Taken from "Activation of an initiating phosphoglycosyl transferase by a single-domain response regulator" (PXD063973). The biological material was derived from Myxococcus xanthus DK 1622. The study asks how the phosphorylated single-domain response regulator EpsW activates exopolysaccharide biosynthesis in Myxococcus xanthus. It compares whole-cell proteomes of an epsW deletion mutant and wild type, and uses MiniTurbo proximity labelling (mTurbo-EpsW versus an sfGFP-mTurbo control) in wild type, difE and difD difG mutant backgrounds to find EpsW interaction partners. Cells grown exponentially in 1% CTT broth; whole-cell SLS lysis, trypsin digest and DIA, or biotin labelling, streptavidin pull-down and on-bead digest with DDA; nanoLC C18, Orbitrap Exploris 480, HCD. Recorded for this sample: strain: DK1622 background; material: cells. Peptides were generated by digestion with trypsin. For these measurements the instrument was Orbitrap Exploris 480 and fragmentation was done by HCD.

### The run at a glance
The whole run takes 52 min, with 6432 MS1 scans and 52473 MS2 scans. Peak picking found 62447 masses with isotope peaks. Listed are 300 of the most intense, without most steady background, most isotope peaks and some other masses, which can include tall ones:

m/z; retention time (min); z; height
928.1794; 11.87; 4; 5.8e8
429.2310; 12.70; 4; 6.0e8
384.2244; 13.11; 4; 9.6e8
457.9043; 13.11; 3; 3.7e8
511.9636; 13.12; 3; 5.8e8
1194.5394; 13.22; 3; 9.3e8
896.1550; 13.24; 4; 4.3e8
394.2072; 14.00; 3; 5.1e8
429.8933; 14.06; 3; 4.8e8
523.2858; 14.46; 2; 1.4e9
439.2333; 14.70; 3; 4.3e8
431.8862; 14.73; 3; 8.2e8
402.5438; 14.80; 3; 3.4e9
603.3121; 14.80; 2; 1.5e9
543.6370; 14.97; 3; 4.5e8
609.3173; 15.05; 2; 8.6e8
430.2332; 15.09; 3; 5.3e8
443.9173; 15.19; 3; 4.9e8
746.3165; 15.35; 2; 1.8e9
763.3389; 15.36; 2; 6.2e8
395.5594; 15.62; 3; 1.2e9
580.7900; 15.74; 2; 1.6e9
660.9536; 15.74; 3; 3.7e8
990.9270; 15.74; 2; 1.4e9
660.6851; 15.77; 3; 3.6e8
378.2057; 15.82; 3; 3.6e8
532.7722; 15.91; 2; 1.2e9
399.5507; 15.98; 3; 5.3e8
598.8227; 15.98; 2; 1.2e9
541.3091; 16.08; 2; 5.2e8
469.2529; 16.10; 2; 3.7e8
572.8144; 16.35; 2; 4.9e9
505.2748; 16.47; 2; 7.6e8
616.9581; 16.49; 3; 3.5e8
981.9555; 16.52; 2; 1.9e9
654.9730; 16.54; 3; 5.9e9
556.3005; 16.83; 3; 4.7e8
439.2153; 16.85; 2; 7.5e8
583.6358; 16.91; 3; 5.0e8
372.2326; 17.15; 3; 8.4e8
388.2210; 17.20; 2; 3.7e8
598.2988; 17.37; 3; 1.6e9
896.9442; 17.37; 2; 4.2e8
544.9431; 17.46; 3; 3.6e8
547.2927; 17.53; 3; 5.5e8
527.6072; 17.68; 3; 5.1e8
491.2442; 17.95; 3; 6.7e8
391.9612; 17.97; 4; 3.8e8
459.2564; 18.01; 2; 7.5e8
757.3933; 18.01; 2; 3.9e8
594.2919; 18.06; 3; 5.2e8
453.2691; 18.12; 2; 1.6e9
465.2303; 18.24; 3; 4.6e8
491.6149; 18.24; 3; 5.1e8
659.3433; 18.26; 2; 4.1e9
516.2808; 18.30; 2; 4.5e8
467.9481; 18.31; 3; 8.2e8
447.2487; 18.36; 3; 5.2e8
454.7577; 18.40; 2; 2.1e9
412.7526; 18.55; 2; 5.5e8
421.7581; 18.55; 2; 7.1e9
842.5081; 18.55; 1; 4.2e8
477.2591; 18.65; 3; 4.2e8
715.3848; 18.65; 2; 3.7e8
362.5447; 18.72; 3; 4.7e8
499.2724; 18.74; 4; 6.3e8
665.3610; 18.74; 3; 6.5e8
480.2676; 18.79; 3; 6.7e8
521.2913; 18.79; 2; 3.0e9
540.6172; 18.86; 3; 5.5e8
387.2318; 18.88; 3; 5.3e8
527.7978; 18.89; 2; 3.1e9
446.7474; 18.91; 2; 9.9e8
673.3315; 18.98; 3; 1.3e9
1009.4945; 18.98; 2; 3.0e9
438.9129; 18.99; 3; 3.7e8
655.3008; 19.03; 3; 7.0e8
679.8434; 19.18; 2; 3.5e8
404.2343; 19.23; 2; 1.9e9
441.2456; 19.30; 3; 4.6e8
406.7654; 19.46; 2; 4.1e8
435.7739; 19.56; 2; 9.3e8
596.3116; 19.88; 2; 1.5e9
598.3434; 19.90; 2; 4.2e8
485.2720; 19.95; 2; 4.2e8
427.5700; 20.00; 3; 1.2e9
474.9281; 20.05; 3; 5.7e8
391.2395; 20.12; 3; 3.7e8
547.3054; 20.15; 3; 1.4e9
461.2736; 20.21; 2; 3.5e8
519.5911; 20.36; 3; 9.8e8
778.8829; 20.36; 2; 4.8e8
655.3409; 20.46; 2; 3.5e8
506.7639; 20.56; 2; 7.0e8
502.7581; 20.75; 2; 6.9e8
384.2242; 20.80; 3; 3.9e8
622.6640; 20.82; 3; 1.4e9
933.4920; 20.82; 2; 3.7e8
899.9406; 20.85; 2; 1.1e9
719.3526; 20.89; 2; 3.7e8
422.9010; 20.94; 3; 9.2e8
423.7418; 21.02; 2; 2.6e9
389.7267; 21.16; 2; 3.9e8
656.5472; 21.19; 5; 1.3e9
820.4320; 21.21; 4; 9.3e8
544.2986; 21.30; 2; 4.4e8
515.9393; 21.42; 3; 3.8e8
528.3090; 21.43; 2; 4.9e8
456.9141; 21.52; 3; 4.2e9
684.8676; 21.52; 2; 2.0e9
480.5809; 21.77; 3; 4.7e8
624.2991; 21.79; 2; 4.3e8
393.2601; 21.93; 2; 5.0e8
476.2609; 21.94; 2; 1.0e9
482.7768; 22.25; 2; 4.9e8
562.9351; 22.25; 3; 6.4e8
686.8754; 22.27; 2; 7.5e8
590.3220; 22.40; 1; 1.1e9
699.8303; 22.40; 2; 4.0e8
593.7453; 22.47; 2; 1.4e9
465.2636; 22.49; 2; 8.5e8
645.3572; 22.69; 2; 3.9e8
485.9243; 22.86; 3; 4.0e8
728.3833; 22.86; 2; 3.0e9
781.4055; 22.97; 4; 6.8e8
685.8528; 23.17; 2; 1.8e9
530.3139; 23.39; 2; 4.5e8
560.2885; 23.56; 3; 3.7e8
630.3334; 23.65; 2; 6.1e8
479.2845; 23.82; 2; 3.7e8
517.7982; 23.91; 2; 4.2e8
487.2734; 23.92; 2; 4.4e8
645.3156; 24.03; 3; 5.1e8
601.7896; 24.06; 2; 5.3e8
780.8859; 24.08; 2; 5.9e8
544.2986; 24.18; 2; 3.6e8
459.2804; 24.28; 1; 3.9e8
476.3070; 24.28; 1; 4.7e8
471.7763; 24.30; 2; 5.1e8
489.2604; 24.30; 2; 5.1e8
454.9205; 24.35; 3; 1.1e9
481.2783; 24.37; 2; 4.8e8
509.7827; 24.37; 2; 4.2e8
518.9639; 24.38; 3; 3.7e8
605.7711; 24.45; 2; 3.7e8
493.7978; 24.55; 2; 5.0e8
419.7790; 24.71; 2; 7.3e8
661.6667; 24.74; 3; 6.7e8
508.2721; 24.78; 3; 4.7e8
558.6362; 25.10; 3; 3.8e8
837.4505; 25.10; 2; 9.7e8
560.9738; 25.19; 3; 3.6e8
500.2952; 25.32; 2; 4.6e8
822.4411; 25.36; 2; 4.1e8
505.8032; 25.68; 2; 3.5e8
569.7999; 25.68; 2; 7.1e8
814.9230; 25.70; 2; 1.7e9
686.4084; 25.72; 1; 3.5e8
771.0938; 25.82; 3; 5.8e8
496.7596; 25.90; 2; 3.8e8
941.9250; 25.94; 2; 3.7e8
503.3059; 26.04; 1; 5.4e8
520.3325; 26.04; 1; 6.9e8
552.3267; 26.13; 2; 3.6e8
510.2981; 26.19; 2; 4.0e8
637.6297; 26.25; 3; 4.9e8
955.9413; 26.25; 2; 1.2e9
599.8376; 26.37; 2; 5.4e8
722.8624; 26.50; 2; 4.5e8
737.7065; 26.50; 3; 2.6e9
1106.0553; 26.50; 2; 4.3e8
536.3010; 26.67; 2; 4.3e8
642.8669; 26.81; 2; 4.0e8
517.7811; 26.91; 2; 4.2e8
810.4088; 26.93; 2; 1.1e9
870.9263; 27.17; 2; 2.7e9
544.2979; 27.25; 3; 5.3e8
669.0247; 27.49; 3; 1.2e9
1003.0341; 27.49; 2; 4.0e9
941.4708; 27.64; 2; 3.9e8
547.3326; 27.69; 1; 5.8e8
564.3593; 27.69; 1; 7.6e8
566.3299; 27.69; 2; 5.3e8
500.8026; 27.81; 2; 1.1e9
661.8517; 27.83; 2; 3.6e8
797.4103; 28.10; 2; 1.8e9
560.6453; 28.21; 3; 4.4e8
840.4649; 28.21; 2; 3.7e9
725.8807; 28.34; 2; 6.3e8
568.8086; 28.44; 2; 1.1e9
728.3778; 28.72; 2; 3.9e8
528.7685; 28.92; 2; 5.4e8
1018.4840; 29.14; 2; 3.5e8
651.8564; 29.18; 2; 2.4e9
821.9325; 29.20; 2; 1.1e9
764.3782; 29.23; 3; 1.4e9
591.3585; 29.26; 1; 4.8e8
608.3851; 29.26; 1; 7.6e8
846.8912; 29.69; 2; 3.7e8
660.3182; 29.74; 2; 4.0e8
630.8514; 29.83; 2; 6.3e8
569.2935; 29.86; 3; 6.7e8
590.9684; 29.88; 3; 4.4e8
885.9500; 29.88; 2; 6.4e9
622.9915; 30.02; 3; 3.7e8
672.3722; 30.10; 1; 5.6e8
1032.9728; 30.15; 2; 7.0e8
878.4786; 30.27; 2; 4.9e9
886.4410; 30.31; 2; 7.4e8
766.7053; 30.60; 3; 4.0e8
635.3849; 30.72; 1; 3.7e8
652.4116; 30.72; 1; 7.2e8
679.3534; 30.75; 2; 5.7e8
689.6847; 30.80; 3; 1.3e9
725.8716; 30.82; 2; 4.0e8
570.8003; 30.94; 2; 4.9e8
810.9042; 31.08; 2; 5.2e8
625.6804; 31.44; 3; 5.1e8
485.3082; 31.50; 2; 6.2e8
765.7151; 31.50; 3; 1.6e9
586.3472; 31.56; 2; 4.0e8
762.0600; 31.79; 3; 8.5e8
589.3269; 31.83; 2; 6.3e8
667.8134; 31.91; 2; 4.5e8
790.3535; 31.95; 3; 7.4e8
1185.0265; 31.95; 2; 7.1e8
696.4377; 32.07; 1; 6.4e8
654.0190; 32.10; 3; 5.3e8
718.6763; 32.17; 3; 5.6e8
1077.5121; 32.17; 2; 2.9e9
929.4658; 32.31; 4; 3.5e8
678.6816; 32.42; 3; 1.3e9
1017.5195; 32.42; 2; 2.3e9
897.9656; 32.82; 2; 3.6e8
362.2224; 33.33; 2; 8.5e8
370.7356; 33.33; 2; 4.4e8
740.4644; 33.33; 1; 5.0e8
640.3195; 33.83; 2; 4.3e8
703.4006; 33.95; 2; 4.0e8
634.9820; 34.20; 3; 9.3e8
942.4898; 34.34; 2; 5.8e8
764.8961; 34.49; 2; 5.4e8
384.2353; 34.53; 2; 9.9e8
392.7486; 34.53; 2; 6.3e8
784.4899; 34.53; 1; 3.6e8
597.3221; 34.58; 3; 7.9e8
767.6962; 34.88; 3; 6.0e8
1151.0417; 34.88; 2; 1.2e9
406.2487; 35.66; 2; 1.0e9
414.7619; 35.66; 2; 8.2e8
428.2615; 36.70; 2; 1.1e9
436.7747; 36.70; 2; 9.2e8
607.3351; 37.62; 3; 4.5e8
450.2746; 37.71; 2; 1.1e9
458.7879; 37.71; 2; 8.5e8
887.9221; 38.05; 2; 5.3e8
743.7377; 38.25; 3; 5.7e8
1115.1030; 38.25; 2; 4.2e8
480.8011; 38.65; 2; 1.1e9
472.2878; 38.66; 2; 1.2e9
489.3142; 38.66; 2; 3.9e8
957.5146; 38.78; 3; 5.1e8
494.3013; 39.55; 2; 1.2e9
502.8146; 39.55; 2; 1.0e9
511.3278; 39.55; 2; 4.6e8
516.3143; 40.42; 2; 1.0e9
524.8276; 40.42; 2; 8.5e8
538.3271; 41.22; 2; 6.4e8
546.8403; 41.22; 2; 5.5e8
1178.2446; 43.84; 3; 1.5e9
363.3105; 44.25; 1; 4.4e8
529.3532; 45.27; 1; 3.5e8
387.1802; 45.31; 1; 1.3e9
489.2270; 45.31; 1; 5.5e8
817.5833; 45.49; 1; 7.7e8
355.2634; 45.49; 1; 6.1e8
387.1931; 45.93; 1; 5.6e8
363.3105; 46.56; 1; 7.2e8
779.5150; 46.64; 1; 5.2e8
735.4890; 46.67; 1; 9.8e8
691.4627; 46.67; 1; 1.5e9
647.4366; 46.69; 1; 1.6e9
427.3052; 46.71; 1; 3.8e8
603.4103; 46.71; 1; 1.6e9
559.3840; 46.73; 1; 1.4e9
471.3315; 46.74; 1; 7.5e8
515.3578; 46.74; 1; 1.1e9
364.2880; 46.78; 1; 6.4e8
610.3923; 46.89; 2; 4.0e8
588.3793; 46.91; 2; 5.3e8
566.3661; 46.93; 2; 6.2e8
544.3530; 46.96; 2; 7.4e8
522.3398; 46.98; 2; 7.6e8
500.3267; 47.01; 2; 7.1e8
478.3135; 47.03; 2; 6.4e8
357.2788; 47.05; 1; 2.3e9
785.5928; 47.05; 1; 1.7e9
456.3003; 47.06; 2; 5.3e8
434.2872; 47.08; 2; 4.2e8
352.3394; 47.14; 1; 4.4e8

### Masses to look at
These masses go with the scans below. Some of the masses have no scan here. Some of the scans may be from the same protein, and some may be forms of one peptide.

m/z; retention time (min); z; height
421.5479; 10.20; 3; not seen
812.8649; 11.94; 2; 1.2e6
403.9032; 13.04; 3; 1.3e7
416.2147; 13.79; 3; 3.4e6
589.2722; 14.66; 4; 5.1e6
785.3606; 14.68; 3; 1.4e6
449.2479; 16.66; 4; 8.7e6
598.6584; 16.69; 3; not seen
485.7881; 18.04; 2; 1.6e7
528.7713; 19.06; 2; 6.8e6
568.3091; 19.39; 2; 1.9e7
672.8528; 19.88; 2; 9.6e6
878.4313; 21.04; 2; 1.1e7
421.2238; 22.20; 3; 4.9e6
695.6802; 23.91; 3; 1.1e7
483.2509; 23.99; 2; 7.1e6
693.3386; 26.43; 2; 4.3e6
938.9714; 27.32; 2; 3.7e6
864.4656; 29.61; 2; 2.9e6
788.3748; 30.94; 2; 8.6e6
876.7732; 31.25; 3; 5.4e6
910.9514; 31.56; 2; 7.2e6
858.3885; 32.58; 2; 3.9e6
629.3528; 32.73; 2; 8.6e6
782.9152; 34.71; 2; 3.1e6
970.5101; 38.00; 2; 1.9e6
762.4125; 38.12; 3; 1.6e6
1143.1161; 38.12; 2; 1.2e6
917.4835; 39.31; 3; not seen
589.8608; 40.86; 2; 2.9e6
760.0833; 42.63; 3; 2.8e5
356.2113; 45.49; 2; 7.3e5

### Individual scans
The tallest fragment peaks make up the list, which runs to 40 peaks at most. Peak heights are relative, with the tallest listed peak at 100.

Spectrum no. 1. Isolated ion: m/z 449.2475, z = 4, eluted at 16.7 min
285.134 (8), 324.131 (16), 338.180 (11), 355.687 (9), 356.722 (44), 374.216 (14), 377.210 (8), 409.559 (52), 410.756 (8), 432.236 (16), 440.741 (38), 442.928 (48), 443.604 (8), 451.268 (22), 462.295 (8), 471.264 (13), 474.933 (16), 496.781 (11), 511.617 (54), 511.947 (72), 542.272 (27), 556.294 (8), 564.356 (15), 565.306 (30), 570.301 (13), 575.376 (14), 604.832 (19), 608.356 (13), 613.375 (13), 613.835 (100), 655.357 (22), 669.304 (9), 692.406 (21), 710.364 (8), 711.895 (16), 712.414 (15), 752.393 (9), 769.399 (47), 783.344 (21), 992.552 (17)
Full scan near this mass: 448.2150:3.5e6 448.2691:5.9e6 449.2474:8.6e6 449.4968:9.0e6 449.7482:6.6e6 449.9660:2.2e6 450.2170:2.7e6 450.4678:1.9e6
Interpreted peaks:
338.180 y2 +YR
451.268 y3 +L
564.356 y4 +L
692.406 y6 +GA
410.756 y7 2+ +K
992.552 y9 +GD
496.781 y9 2+
565.306 y10 2+ +H
377.210 y10 3+
613.835 y11 2+ +P
409.559 y11 3+
711.895 y13 2+ +PV
474.933 y13 3+
604.832 y11-H2O 2+
Rank 1: GSVQPVPHGDKGALLYR [confident]

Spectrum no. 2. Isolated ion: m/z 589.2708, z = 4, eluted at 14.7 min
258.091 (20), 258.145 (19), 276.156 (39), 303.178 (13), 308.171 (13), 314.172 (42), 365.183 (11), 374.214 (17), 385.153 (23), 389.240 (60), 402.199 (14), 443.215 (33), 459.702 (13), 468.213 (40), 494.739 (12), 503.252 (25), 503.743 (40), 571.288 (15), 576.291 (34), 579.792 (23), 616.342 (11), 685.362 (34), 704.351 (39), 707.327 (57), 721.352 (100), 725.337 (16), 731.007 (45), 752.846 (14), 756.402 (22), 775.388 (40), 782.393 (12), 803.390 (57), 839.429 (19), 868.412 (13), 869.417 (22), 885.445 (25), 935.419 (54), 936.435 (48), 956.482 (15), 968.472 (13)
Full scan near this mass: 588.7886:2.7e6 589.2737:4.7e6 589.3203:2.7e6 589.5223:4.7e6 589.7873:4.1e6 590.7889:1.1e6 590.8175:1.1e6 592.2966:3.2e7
Interpreted peaks:
839.429 y7
968.472 y8 +E
707.327 y18 3+
731.007 y19 3+ +A
Rank 1: YATVRDDADNQHEGYTTLER [probable]

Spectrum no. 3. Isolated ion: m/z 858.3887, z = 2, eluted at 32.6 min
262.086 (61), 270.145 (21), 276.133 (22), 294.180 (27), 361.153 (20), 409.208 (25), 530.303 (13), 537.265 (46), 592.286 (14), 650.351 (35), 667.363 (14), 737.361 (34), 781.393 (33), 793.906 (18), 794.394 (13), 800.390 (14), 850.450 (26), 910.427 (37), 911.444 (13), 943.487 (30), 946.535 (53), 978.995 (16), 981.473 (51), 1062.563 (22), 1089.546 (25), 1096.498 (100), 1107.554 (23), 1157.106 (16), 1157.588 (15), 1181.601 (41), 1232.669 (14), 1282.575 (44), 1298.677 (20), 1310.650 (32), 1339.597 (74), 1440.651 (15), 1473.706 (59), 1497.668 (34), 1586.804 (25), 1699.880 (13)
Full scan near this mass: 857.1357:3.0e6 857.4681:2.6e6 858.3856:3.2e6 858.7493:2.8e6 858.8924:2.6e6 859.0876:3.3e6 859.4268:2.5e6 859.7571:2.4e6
Interpreted peaks:
294.180 y2 +FK
409.208 y3 +D
537.265 y4 +Q
650.351 y5 +I
781.393 y6 +M
910.427 y7 +E
981.473 y8 +A
1096.498 y9 +D
1282.575 y10 +W
1339.597 y11 +G
1440.651 y12 +T
1497.668 y13 +G
276.133 b3 +FAG
Rank 1: FAGTGWDAEMIQDFK [confident]

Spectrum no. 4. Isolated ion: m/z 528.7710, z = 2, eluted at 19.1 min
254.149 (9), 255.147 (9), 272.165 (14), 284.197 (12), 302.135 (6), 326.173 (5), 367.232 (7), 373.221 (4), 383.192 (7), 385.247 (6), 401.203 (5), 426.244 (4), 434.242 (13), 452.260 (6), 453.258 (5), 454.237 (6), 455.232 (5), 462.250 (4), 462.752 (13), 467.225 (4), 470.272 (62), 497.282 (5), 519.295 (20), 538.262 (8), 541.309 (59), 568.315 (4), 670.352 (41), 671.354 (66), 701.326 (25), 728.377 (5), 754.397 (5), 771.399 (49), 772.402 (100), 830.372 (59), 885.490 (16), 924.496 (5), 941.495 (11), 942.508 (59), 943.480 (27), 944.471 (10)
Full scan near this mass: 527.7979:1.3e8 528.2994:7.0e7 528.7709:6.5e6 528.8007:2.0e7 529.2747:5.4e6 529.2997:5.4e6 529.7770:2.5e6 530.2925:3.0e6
Interpreted peaks:
467.225 y3 +YER
538.262 y4 +A
701.326 y5 +Y
830.372 y6 +E
Rank 1: ILEYAYER [probable]
Probably mixed in: LGLTEAPTPR (2+, m/z 527.80): b3 284.197, y3 373.221, b4 385.247, y4 470.272, y5 541.309, y6 670.352, y7 771.399

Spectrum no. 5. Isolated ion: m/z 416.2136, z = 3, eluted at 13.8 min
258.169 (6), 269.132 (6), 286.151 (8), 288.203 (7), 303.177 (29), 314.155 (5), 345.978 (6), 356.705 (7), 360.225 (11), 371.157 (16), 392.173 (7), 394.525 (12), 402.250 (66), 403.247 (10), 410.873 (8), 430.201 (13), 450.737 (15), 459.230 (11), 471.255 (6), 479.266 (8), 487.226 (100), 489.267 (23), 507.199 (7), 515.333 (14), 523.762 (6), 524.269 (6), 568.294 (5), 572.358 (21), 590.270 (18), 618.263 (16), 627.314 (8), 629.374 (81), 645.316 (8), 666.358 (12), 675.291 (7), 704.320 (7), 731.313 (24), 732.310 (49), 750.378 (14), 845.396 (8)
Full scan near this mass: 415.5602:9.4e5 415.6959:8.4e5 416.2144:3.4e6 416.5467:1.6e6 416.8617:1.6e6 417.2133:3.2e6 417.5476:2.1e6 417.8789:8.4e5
Interpreted peaks:
303.177 y2 +QR
402.250 y3 +V
515.333 y4 +L
258.169 y4 2+
572.358 y5 +G
629.374 y6 +G
430.201 b4
487.226 b5 +G
618.263 b6 +M
675.291 b7 +G
732.310 b8 +G
845.396 b9 +L
286.151 y2-NH3
459.230 a5
590.270 a6
704.320 a8
Rank 1: RGSEGMGGLVQR [confident]

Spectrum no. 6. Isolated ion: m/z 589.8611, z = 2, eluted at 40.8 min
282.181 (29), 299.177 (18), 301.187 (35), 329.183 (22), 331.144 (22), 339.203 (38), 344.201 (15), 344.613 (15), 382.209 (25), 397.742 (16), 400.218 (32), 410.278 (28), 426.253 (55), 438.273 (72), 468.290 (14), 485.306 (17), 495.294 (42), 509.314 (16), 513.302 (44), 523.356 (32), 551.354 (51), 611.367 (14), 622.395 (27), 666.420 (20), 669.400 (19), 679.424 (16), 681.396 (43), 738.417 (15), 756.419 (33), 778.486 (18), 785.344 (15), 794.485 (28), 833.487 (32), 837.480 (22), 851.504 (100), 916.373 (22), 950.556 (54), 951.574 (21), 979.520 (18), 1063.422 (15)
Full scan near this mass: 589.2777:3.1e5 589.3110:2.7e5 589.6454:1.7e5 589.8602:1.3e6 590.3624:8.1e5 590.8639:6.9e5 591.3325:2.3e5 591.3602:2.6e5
Interpreted peaks:
666.420 y7
329.183 b4
400.218 b5 +A
513.302 b6 +L
681.396 b8 +PA
794.485 b9 +I
851.504 b10 +G
950.556 b11 +V
382.209 b5-H2O
495.294 b6-H2O
833.487 b10-H2O
301.187 a4
485.306 a6
282.181 ALP internal
339.203 PAIG internal
438.273 PAIGV internal
551.354 PAIGVL internal
Rank 1: TAGVALPAIGVLP [confident]

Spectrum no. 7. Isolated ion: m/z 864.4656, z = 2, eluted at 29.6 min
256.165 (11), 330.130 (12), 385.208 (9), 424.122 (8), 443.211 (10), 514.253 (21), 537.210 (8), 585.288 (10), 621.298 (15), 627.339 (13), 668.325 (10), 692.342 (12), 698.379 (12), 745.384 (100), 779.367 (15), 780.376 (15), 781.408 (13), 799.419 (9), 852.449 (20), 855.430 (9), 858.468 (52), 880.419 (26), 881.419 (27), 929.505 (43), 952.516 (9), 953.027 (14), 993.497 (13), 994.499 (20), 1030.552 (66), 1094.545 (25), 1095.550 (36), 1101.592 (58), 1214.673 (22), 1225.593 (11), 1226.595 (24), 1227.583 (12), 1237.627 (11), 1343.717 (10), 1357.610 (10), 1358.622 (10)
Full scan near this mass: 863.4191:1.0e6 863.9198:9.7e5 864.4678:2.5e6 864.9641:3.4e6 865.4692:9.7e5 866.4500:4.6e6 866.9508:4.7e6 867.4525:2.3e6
Interpreted peaks:
745.384 y7
858.468 y8 +L
929.505 y9 +A
1030.552 y10 +T
1101.592 y11 +A
1214.673 y12 +L
1343.717 y13 +E
256.165 b3 +ALA
385.208 b4 +E
514.253 b5 +E
627.339 b6 +L
799.419 b8 +AT
781.408 b8-H2O
852.449 b9-H2O
330.130 AEE internal
443.211 LAEE internal
Rank 1: ALAEELATALPASEVSR [confident]

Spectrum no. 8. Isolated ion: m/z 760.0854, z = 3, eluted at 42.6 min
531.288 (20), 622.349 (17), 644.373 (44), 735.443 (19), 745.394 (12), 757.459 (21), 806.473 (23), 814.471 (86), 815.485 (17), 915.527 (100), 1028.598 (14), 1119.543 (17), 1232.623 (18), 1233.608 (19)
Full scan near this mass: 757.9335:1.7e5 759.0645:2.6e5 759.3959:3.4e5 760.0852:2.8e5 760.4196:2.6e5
Interpreted peaks:
531.288 y4
644.373 y5 +L
757.459 y6 +L
814.471 y7 +G
915.527 y8 +T
1028.598 y9 +I
622.349 b6
735.443 b7 +L
806.473 b8 +A
1232.623 b14-H2O
1233.608 b14-NH3
Rank 1: NPPSLLLAGGGDGTITGLLNELR [probable]

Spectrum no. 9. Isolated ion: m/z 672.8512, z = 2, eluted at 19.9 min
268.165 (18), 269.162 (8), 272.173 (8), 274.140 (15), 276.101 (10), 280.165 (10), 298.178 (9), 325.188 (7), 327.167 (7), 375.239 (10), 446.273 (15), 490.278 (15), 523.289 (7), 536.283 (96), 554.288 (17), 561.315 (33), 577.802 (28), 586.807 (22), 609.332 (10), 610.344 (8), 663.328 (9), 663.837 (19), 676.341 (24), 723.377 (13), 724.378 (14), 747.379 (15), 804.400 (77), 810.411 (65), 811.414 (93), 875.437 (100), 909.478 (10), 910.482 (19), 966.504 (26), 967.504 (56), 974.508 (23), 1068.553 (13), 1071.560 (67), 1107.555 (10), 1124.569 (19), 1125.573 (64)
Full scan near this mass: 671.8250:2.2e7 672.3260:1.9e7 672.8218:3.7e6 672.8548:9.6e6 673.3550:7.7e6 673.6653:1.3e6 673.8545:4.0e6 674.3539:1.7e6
Interpreted peaks:
490.278 y4
561.315 y5 +A
676.341 y6 +D
747.379 y7 +A
804.400 y8 +G
875.437 y9 +A
974.508 y10 +V
1071.560 y11 +P
536.283 y11 2+
586.807 y12 2+ +T
274.140 b3 +TAT
577.802 y12-H2O 2+
523.289 b6-H2O
268.165 PVA internal
280.165 TPV-H2O internal
298.178 TPV internal
325.188 PVAG internal
Rank 1: TATPVAGADAPAFR [confident]
Probably mixed in: SMGTGVSNYASLR (2+, m/z 671.82): b3 276.101, y4 446.273, y5 609.332, y6 723.377, y7 810.411, y8 909.478, y9 966.504, y11 1124.569

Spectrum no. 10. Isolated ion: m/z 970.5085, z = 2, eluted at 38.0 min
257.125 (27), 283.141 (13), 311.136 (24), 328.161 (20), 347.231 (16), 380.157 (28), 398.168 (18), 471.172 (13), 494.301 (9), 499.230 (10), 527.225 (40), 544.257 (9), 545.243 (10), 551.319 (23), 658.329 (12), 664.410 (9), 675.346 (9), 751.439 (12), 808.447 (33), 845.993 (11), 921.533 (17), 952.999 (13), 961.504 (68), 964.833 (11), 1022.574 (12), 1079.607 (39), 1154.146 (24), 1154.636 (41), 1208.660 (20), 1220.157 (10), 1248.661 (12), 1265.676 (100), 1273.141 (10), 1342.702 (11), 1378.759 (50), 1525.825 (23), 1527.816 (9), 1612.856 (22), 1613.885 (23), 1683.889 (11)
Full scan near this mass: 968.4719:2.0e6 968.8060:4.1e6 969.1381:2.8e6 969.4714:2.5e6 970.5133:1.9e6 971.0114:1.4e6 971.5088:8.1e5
Interpreted peaks:
347.231 y3 +LSK
494.301 y4 +F
551.319 y5 +G
664.410 y6 +L
751.439 y7 +S
808.447 y8 +G
921.533 y9 +L
1022.574 y10 +T
1079.607 y11 +G
1208.660 y12 +E
1265.676 y13 +G
1378.759 y14 +L
1525.825 y15 +F
1612.856 y16 +S
1683.889 y17 +A
257.125 b3 +QGA
328.161 b4 +A
675.346 b7 +SFL
1248.661 y13-NH3
311.136 b4-NH3
398.168 b5-NH3
544.257 b6-H2O
545.243 b6-NH3
658.329 b7-NH3
961.504 p-H2O 2+
Rank 1: QGAASFLGEGTLGSLGFLSK [confident]

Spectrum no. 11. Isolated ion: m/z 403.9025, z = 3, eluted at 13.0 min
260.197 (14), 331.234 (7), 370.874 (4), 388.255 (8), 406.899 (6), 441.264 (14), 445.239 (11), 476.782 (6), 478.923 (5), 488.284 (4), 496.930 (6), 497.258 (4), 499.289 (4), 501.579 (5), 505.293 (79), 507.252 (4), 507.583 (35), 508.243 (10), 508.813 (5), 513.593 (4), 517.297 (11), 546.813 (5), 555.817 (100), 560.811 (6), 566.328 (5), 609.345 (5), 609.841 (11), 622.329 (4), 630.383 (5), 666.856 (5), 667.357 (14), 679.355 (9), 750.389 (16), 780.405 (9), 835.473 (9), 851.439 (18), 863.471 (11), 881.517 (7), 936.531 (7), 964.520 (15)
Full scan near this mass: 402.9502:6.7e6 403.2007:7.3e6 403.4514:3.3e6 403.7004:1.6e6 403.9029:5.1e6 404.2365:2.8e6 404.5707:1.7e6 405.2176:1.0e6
Interpreted peaks:
260.197 y2 +LK
331.234 y3 +A
881.517 y8
441.264 y8 2+
476.782 y9 2+ +A
505.293 y10 2+ +G
555.817 y11 2+ +T
546.813 y11-H2O 2+
622.329 PRPAEA internal
Rank 1: VTGAPRPAEALK [confident]

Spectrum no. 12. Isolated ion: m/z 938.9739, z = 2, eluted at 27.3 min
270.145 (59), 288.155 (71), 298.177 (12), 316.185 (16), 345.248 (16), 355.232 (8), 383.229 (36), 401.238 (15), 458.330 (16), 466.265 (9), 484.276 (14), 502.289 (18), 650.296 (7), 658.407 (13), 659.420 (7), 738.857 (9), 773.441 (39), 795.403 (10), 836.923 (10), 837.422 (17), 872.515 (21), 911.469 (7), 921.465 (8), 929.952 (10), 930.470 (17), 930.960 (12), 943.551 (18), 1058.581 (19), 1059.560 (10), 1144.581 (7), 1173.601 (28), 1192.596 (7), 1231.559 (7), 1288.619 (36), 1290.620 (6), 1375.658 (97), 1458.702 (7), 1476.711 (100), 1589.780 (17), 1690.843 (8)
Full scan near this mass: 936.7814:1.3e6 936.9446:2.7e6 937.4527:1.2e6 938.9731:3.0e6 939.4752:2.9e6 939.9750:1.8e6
Interpreted peaks:
345.248 y3 +VVK
458.330 y4 +L
658.407 y6 +AE
773.441 y7 +D
872.515 y8 +V
943.551 y9 +A
1058.581 y10 +D
1173.601 y11 +D
1288.619 y12 +D
1375.658 y13 +S
1476.711 y14 +T
738.857 y14 2+
1589.780 y15 +L
795.403 y15 2+
1690.843 y16 +T
288.155 b3 +SVT
401.238 b4 +L
502.289 b5 +T
1458.702 y14-H2O
836.923 y16-H2O 2+
837.422 y16-NH3 2+
270.145 b3-H2O
383.229 b4-H2O
484.276 b5-H2O
929.952 p-H2O 2+
930.470 p-NH3 2+
298.177 TLT-H2O internal
316.185 TLT internal
Rank 1: SVTLTSDDDAVDAELVVK [confident]

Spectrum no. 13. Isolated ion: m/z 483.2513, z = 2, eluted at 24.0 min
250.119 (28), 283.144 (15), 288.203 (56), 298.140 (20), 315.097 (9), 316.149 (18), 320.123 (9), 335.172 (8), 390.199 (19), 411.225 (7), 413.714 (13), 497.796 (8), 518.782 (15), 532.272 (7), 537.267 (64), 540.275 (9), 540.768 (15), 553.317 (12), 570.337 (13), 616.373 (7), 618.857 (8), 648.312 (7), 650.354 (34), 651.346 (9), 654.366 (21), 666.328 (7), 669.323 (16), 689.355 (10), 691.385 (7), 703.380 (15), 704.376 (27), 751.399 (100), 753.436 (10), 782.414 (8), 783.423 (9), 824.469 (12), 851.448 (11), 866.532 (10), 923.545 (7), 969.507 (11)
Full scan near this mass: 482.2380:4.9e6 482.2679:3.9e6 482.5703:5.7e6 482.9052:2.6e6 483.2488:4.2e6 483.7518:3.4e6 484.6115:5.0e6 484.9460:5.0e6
Interpreted peaks:
390.199 y4
537.267 y5 +F
650.354 y6 +L
751.399 y7 +T
316.149 b3 +DVT
298.140 b3-H2O
411.225 b4-H2O
320.123 FGD internal
Rank 1: DVTLFGDAK [confident]

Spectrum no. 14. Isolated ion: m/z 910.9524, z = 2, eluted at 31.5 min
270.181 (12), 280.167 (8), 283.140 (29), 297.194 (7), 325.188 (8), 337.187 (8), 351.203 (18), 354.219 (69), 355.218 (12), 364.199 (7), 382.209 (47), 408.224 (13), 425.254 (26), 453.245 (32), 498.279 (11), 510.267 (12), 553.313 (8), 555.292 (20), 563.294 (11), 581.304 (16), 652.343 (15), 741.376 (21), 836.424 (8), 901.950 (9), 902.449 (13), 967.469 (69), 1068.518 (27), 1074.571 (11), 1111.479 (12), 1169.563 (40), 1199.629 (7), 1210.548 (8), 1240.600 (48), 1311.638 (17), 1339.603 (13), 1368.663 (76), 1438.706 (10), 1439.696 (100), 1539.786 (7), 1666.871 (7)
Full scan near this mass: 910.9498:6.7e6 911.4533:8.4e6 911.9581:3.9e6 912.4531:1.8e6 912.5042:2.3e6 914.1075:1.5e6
Interpreted peaks:
351.203 y3 +GFK
555.292 y5 +GF
741.376 y6 +W
967.469 y8 +PE
1068.518 y9 +T
1169.563 y10 +T
1240.600 y11 +A
1311.638 y12 +A
1368.663 y13 +G
1439.696 y14 +A
283.140 b4
382.209 b5 +V
453.245 b6 +A
510.267 b7 +G
581.304 b8 +A
652.343 b9 +A
364.199 b5-H2O
563.294 b8-H2O
836.424 b11-H2O
425.254 a6
553.313 a8
901.950 p-H2O 2+
325.188 PAGV internal
902.449 p-H2O 2+ isotope
Rank 1: GPAGVAGAATTPEWGFGFK [confident]

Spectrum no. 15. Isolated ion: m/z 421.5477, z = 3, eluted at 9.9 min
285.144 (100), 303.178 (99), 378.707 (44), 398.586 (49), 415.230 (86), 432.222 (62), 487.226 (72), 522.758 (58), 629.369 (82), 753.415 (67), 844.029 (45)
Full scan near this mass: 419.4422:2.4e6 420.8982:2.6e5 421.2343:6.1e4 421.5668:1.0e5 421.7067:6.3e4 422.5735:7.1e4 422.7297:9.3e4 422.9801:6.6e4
Relative to scan 5, this peptide measures about 16.00 Da heavier. Recurring here: scan 5's b5, y2 and y6.
Interpreted peaks:
303.178 y2 +QR
629.369 y6
487.226 b5
Rank 1: RGSEGM(ox)GGLVQR [probable]

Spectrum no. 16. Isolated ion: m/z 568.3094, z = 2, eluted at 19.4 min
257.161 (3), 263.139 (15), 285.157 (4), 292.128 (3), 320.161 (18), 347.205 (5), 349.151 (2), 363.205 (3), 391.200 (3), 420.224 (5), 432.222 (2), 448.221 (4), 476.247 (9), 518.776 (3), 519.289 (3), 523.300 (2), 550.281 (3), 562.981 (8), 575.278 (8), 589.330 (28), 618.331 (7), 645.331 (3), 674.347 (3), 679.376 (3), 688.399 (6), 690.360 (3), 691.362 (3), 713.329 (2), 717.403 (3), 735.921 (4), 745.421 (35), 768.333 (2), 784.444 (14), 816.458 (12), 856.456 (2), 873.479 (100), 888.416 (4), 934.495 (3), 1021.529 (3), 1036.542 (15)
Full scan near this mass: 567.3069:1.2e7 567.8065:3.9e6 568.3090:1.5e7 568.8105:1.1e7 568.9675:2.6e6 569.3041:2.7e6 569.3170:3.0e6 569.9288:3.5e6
Interpreted peaks:
347.205 y3 +ATR
476.247 y4 +E
589.330 y5 +I
688.399 y6 +V
745.421 y7 +G
816.458 y8 +A
873.479 y9 +G
1036.542 y10 +Y
518.776 y10 2+
263.139 b2 +VY
320.161 b3 +G
391.200 b4 +A
448.221 b5 +G
856.456 y9-NH3
363.205 a4
420.224 a5
285.157 GAGV internal
292.128 YGA internal
349.151 YGAG internal
Rank 1: VYGAGVIEATR [confident]

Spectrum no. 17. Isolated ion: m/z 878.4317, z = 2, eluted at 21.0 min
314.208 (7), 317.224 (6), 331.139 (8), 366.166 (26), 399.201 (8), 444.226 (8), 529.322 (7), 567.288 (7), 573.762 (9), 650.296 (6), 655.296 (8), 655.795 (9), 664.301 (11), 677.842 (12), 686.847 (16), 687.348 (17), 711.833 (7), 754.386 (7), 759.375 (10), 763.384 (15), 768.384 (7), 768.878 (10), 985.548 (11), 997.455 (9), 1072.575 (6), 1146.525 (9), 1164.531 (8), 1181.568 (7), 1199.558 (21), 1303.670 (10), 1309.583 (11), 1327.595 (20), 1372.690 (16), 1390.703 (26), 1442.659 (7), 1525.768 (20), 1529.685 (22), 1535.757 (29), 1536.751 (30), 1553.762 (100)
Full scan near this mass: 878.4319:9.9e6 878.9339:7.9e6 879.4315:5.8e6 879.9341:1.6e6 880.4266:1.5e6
Interpreted peaks: no ion series assigned
Rank 1: no reliable match

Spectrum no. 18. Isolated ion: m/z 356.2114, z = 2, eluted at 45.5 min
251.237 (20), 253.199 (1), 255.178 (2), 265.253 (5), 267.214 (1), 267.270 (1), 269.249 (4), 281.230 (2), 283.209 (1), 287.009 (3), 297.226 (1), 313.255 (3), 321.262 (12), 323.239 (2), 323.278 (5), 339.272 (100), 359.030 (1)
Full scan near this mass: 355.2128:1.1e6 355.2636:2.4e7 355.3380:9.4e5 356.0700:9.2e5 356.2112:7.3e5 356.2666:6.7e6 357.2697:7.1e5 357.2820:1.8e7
Interpreted peaks: no ion series assigned
Rank 1: unassigned

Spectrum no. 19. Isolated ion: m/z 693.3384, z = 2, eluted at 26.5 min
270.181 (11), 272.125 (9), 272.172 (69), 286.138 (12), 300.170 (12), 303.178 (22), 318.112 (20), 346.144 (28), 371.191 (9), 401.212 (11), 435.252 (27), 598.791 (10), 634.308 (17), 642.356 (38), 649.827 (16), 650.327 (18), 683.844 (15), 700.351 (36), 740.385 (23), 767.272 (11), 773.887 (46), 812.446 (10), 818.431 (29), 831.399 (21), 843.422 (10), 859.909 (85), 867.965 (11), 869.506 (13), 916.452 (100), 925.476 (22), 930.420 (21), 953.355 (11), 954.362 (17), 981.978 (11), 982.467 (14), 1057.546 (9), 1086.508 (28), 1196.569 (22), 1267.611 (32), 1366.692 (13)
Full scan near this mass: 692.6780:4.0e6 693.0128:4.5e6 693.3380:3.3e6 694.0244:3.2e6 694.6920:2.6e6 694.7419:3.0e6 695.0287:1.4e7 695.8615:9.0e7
Interpreted peaks:
272.172 y2 +PR
930.420 y8
1086.508 y10 +GV
300.170 b2 +IW
Rank 1: IWGVGLDEEDPR [probable]

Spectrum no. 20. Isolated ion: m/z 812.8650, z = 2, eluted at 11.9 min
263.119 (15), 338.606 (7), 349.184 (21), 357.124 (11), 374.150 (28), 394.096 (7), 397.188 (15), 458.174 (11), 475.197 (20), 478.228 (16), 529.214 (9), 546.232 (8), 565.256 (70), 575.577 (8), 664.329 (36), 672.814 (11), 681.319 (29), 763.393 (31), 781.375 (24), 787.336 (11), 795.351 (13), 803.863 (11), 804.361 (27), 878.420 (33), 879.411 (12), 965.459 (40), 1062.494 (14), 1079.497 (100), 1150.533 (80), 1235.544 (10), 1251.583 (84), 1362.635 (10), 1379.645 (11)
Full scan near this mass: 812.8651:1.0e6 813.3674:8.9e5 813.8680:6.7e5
Interpreted peaks:
349.184 y3 +SSR
478.228 y4 +E
565.256 y5 +S
664.329 y6 +V
763.393 y7 +V
878.420 y8 +D
965.459 y9 +S
1079.497 y10 +N
1150.533 y11 +A
1251.583 y12 +T
1379.645 y13 +Q
374.150 b3 +MNQ
475.197 b4 +T
546.232 b5 +A
1362.635 y13-NH3
681.319 y13-H2O 2+
357.124 b3-NH3
458.174 b4-NH3
529.214 b5-NH3
803.863 p-H2O 2+
804.361 p-NH3 2+
Rank 1: MNQTANSDVVSESSR [confident]

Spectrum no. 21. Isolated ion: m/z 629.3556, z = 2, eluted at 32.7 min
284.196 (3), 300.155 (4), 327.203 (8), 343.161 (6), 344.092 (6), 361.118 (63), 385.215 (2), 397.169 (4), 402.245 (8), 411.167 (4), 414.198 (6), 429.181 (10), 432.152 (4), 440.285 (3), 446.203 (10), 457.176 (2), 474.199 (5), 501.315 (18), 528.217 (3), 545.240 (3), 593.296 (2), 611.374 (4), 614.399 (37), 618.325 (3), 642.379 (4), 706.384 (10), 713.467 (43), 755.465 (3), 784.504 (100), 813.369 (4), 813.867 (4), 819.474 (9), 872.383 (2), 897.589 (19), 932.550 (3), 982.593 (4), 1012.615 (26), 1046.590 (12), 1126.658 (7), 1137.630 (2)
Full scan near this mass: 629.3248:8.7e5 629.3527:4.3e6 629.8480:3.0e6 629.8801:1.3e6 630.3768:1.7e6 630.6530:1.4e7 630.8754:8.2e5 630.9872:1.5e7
Interpreted peaks:
402.245 y3 +NLR
501.315 y4 +V
614.399 y5 +L
713.467 y6 +V
784.504 y7 +A
897.589 y8 +I
1012.615 y9 +D
1126.658 y10 +N
361.118 b3 +MND
474.199 b4 +I
545.240 b5 +A
344.092 b3-NH3
457.176 b4-NH3
528.217 b5-NH3
446.203 a4
284.196 IAV internal
300.155 DIA internal
327.203 LVN internal
343.161 NDI internal
414.198 NDIA internal
440.285 LVNL internal
Rank 1: MNDIAVLVNLR [confident]

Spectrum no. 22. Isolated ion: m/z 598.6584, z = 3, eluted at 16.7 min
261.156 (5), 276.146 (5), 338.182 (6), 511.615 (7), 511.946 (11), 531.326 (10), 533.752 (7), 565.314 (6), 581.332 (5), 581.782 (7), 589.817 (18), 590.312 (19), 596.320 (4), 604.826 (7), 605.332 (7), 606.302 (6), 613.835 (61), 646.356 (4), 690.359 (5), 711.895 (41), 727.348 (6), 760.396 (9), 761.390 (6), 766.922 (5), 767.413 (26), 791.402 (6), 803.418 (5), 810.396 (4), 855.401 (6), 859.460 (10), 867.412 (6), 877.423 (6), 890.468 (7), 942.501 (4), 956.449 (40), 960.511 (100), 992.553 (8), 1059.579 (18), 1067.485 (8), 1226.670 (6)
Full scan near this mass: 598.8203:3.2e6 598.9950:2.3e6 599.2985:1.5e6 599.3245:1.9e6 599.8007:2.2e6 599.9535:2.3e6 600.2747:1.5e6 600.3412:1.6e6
Same neutral mass as scan 1, in a different charge state and at about the same time. Recurring here: scan 1's y2, y9, y10 2+, y11 2+ and y13 2+.
Interpreted peaks:
338.182 y2 +YR
992.553 y9
565.314 y10 2+ +H
1226.670 y11 +P
613.835 y11 2+
711.895 y13 2+ +PV
604.826 y11-H2O 2+
766.922 y14-H2O 2+
767.413 y14-NH3 2+
605.332 y11-H2O 2+ isotope
Rank 1: GSVQPVPHGDKGALLYR [probable]
Probably mixed in: HVTVNDLSVGR (2+, m/z 598.82): y5 531.326, y6 646.356, y7 760.396, y8 859.460, y9 960.511, y10 1059.579

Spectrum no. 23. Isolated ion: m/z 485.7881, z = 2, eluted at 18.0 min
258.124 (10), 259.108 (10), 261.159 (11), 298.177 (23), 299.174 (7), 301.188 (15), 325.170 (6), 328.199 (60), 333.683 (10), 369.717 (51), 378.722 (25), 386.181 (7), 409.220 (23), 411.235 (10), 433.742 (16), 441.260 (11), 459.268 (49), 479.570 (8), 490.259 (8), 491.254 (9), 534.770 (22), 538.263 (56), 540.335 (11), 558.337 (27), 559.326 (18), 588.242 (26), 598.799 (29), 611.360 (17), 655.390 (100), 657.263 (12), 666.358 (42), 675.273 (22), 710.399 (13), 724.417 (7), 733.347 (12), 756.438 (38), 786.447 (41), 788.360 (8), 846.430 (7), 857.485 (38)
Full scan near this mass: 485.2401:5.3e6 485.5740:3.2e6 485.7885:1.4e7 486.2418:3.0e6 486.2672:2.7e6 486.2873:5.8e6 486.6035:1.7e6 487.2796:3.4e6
Interpreted peaks:
261.159 y3 +GGK
559.326 y6 +ANI
786.447 y9 +GGI
857.485 y10 +A
299.174 b4
655.390 y7-NH3
328.199 y7-NH3 2+
Rank 1: IAGGIANIGGK [confident]

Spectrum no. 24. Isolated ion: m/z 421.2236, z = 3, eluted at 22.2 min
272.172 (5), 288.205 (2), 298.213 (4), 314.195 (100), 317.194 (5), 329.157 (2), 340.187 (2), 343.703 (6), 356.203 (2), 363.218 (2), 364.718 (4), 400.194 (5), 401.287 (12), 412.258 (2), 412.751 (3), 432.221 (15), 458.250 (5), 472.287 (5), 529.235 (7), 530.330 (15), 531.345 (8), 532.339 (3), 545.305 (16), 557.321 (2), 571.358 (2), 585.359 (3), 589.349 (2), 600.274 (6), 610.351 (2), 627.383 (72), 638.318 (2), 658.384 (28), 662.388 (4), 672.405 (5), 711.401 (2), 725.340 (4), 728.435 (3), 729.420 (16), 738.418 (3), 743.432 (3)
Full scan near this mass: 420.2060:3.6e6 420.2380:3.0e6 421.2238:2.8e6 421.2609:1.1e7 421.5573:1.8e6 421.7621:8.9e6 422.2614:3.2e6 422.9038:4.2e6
Interpreted peaks:
531.345 y5
662.388 y6 +M
329.157 b3 +RGD
400.194 b4 +A
529.235 b5 +E
600.274 b6 +A
458.250 y9-H2O 2+
Rank 1: RGDAEAMASLLK [probable]

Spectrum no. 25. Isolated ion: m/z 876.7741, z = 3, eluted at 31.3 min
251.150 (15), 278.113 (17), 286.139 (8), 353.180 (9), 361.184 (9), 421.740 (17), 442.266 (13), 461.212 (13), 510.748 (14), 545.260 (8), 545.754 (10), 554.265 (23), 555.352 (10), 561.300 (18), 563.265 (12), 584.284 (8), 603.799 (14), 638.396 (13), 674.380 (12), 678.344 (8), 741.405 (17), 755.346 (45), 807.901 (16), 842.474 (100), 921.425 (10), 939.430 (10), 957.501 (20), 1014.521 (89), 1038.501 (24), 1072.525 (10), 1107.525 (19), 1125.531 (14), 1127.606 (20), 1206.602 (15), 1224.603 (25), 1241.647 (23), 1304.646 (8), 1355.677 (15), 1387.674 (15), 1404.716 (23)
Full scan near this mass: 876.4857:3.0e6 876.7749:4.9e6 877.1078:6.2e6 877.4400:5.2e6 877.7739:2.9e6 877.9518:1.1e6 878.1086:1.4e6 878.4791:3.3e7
Interpreted peaks:
361.184 y3 +DAR
561.300 y5 +TV
674.380 y6 +L
842.474 y8 +PA
421.740 y8 2+
957.501 y9 +D
1014.521 y10 +G
1127.606 y11 +L
1241.647 y12 +N
1404.716 y13 +Y
251.150 b2 +HL
584.284 b5 +FGE
755.346 b7 +GN
939.430 b9 +PS
1038.501 b10 +V
1125.531 b11 +S
563.265 b11 2+
1224.603 b12 +V
1387.674 b13 +Y
807.901 b15 2+ +NL
921.425 b9-H2O
461.212 b9-H2O 2+
510.748 b10-H2O 2+
1107.525 b11-H2O
554.265 b11-H2O 2+
1206.602 b12-H2O
603.799 b12-H2O 2+
278.113 YN internal
286.139 LGD internal
Rank 1: HLFGEGNPSVSVYNLGDPALTVDAR [confident]

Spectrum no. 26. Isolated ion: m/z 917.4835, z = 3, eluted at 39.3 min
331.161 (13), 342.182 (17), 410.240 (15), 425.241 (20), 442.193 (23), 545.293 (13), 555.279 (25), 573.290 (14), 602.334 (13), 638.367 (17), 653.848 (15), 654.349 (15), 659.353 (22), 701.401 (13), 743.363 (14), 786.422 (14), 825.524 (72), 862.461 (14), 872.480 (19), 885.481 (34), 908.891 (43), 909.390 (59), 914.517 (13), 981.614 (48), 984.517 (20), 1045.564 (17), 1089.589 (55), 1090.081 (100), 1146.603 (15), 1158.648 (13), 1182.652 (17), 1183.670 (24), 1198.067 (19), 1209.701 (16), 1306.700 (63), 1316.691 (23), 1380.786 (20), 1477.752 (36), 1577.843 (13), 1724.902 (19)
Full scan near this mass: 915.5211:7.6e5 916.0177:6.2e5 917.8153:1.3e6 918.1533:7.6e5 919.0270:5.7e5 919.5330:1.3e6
Interpreted peaks:
638.367 y6
1306.700 y12
653.848 y12 2+
1477.752 y14 +GN
862.461 y16 2+ +FV
984.517 y18 2+ +MI
1089.589 y20 2+ +PI
331.161 b4
573.290 b6 +EL
442.193 b5-H2O
555.279 b6-H2O
545.293 a6
654.349 y12 2+ isotope
Rank 1: ASATELPIMIFVGNPGC(cam)IQIHTGPVK [probable]

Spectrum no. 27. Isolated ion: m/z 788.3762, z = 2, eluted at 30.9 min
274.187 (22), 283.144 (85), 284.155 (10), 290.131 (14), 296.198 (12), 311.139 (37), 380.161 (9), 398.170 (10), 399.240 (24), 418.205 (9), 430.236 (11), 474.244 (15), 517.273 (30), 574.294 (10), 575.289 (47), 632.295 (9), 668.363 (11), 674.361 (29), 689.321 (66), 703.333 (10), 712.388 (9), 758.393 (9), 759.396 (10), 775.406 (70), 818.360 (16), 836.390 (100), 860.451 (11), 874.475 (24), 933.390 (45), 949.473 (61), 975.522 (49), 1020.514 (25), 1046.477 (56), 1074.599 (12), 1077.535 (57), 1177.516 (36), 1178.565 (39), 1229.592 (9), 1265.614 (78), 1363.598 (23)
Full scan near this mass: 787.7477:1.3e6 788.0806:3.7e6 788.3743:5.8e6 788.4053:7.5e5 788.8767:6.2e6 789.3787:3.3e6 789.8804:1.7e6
Interpreted peaks:
418.205 y4
517.273 y5 +V
632.295 y6 +D
689.321 y7 +G
836.390 y8 +F
949.473 y9 +L
1020.514 y10 +A
1077.535 y11 +G
1265.614 y13 +ST
311.139 b2 +YF
398.170 b3 +S
380.161 b3-H2O
283.144 a2
Rank 1: YFSTGALFGDVGDAR [confident]

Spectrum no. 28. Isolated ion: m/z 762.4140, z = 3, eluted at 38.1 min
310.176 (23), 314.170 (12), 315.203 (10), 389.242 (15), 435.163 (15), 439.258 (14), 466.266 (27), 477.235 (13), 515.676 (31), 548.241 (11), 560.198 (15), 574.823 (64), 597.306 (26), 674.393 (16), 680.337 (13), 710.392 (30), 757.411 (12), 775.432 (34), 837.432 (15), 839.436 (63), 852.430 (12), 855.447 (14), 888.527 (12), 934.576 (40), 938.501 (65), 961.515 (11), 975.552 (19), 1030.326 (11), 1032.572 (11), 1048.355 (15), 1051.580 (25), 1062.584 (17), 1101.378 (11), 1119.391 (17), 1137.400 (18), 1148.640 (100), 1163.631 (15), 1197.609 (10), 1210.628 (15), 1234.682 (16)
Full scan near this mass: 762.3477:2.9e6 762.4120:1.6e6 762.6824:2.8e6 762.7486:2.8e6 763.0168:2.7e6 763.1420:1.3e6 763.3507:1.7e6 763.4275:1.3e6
Interpreted peaks:
389.242 y3 +LEK
674.393 y5 +WV
775.432 y6 +T
888.527 y7 +L
975.552 y8 +S
1062.584 y9 +S
1163.631 y10 +T
1234.682 y11 +A
314.170 b3 +LAE
855.447 b8
1051.580 b10 +PV
757.411 y6-H2O
837.432 b8-H2O
Rank 1: LAEPELTTPVATSSLTWVLEK [confident]
Probably mixed in: DANGDEC(cam)TTTAPLVELMGVYK (3+, m/z 762.02): y2 310.176, y4 466.266, y5 597.306, y6 710.392, y7 839.436, y8 938.501, y10 1148.640

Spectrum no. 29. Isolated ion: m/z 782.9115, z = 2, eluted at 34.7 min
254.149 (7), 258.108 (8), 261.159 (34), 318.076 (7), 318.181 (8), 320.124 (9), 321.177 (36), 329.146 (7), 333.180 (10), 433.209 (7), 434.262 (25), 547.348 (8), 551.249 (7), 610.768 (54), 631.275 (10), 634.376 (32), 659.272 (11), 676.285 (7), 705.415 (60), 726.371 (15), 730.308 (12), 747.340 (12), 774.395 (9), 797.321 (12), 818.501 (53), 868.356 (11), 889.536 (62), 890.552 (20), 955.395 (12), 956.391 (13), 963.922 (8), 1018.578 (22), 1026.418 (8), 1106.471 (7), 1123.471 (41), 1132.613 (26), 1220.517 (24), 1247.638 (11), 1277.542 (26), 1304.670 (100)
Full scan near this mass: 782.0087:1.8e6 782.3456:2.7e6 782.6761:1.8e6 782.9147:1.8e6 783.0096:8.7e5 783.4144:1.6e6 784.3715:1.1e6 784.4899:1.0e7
Interpreted peaks:
321.177 y3 +SSK
434.262 y4 +L
547.348 y5 +I
634.376 y6 +S
705.415 y7 +A
818.501 y8 +L
889.536 y9 +A
1018.578 y10 +E
1132.613 y11 +N
1247.638 y12 +D
1304.670 y13 +G
726.371 y14 2+ +F
261.159 b2 +LF
318.181 b3 +G
433.209 b4 +D
676.285 b6 +NE
747.340 b7 +A
659.272 b6-NH3
730.308 b7-NH3
774.395 p-NH3 2+
320.124 FGD internal
Rank 1: LFGDNEALASILSSK [confident]

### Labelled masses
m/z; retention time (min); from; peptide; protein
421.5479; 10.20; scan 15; RGSEGM(ox)GGLVQR; DAGKc domain-containing protein (Q1CWB7)
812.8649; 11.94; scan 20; MNQTANSDVVSESSR; hemS
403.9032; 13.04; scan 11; VTGAPRPAEALK; DAGKc domain-containing protein (Q1CWB7)
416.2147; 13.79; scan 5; RGSEGMGGLVQR; DAGKc domain-containing protein (Q1CWB7)
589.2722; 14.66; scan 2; YATVRDDADNQHEGYTTLER; Pristinamycin I synthase 3 (Q1DDI9)
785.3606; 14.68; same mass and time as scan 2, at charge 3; YATVRDDADNQHEGYTTLER; Pristinamycin I synthase 3 (Q1DDI9)
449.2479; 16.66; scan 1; GSVQPVPHGDKGALLYR; DAGKc domain-containing protein (Q1CWB7)
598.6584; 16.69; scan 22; GSVQPVPHGDKGALLYR; DAGKc domain-containing protein (Q1CWB7)
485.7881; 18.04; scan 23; IAGGIANIGGK; Uncharacterized protein (Q1CVS7)
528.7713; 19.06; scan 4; ILEYAYER; Luciferase-like monooxygenase family protein (Q1D5F6)
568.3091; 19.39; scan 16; VYGAGVIEATR; DAGKc domain-containing protein (Q1CWB7)
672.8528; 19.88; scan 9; TATPVAGADAPAFR; Acetyltransferase, GNAT family (Q1D3N9)
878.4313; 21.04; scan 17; unknown; -
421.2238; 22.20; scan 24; RGDAEAMASLLK; Acetyltransferase, GNAT family (Q1D3N9)
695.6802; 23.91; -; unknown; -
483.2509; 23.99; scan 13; DVTLFGDAK; Luciferase-like monooxygenase family protein (Q1D5F6)
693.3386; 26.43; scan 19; IWGVGLDEEDPR; NADAR domain-containing protein (Q1D1J3)
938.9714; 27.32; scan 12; SVTLTSDDDAVDAELVVK; Pristinamycin I synthase 3 (Q1DDI9)
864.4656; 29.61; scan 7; ALAEELATALPASEVSR; hemS
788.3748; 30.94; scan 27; YFSTGALFGDVGDAR; Luciferase-like monooxygenase family protein (Q1D5F6)
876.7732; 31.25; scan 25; HLFGEGNPSVSVYNLGDPALTVDAR; DAGKc domain-containing protein (Q1CWB7)
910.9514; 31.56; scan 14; GPAGVAGAATTPEWGFGFK; DAGKc domain-containing protein (Q1CWB7)
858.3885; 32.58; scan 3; FAGTGWDAEMIQDFK; DAGKc domain-containing protein (Q1CWB7)
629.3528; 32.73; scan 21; MNDIAVLVNLR; DAGKc domain-containing protein (Q1CWB7)
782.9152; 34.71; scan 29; LFGDNEALASILSSK; NADAR domain-containing protein (Q1D1J3)
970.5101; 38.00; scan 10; QGAASFLGEGTLGSLGFLSK; Uncharacterized protein (Q1CVS7)
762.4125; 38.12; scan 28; LAEPELTTPVATSSLTWVLEK; hemS
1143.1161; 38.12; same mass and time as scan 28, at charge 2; LAEPELTTPVATSSLTWVLEK; hemS
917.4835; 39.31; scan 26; ASATELPIMIFVGNPGC(cam)IQIHTGPVK; hemS
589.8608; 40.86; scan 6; TAGVALPAIGVLP; DAGKc domain-containing protein (Q1CWB7)
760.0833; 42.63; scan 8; NPPSLLLAGGGDGTITGLLNELR; DAGKc domain-containing protein (Q1CWB7)
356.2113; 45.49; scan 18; unknown; -

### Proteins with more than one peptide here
- Scans 1, 3, 5, 6, 8, 11, 14, 15, 16, 21, 22 and 25: 10 peptides of DAGKc domain-containing protein (MXAN_7193, Q1CWB7). These scans cover residues 8-18, 21-32, 59-94, 104-115, 142-156, 187-247 and 263-273 of its 342 residues.
- Scans 2 and 12: 2 peptides of Pristinamycin I synthase 3 (MXAN_1023, Q1DDI9). These scans cover residues 150-167 and 203-222 of its 448 residues.
- Scans 4, 13 and 27: 3 peptides of Luciferase-like monooxygenase family protein (MXAN_3937, Q1D5F6). These scans cover residues 44-52 and 302-324 of its 366 residues.
- Scans 7, 20, 26 and 28: 4 peptides of Hemin transport protein HemS (hemS, Q1DCP8). These scans cover residues 1-15, 228-274 and 346-362 of its 362 residues.
- Scans 9 and 24: 2 peptides of Acetyltransferase, GNAT family (MXAN_4566, Q1D3N9). These scans cover residues 8-21 and 27-38 of its 165 residues.
- Scans 10 and 23: 2 peptides of Uncharacterized protein (MXAN_7389, Q1CVS7). These scans cover residues 21-31 and 75-94 of its 142 residues.
- Scans 19 and 29: 2 peptides of NADAR domain-containing protein (MXAN_5330, Q1D1J3). These scans cover residues 48-62 and 125-136 of its 173 residues.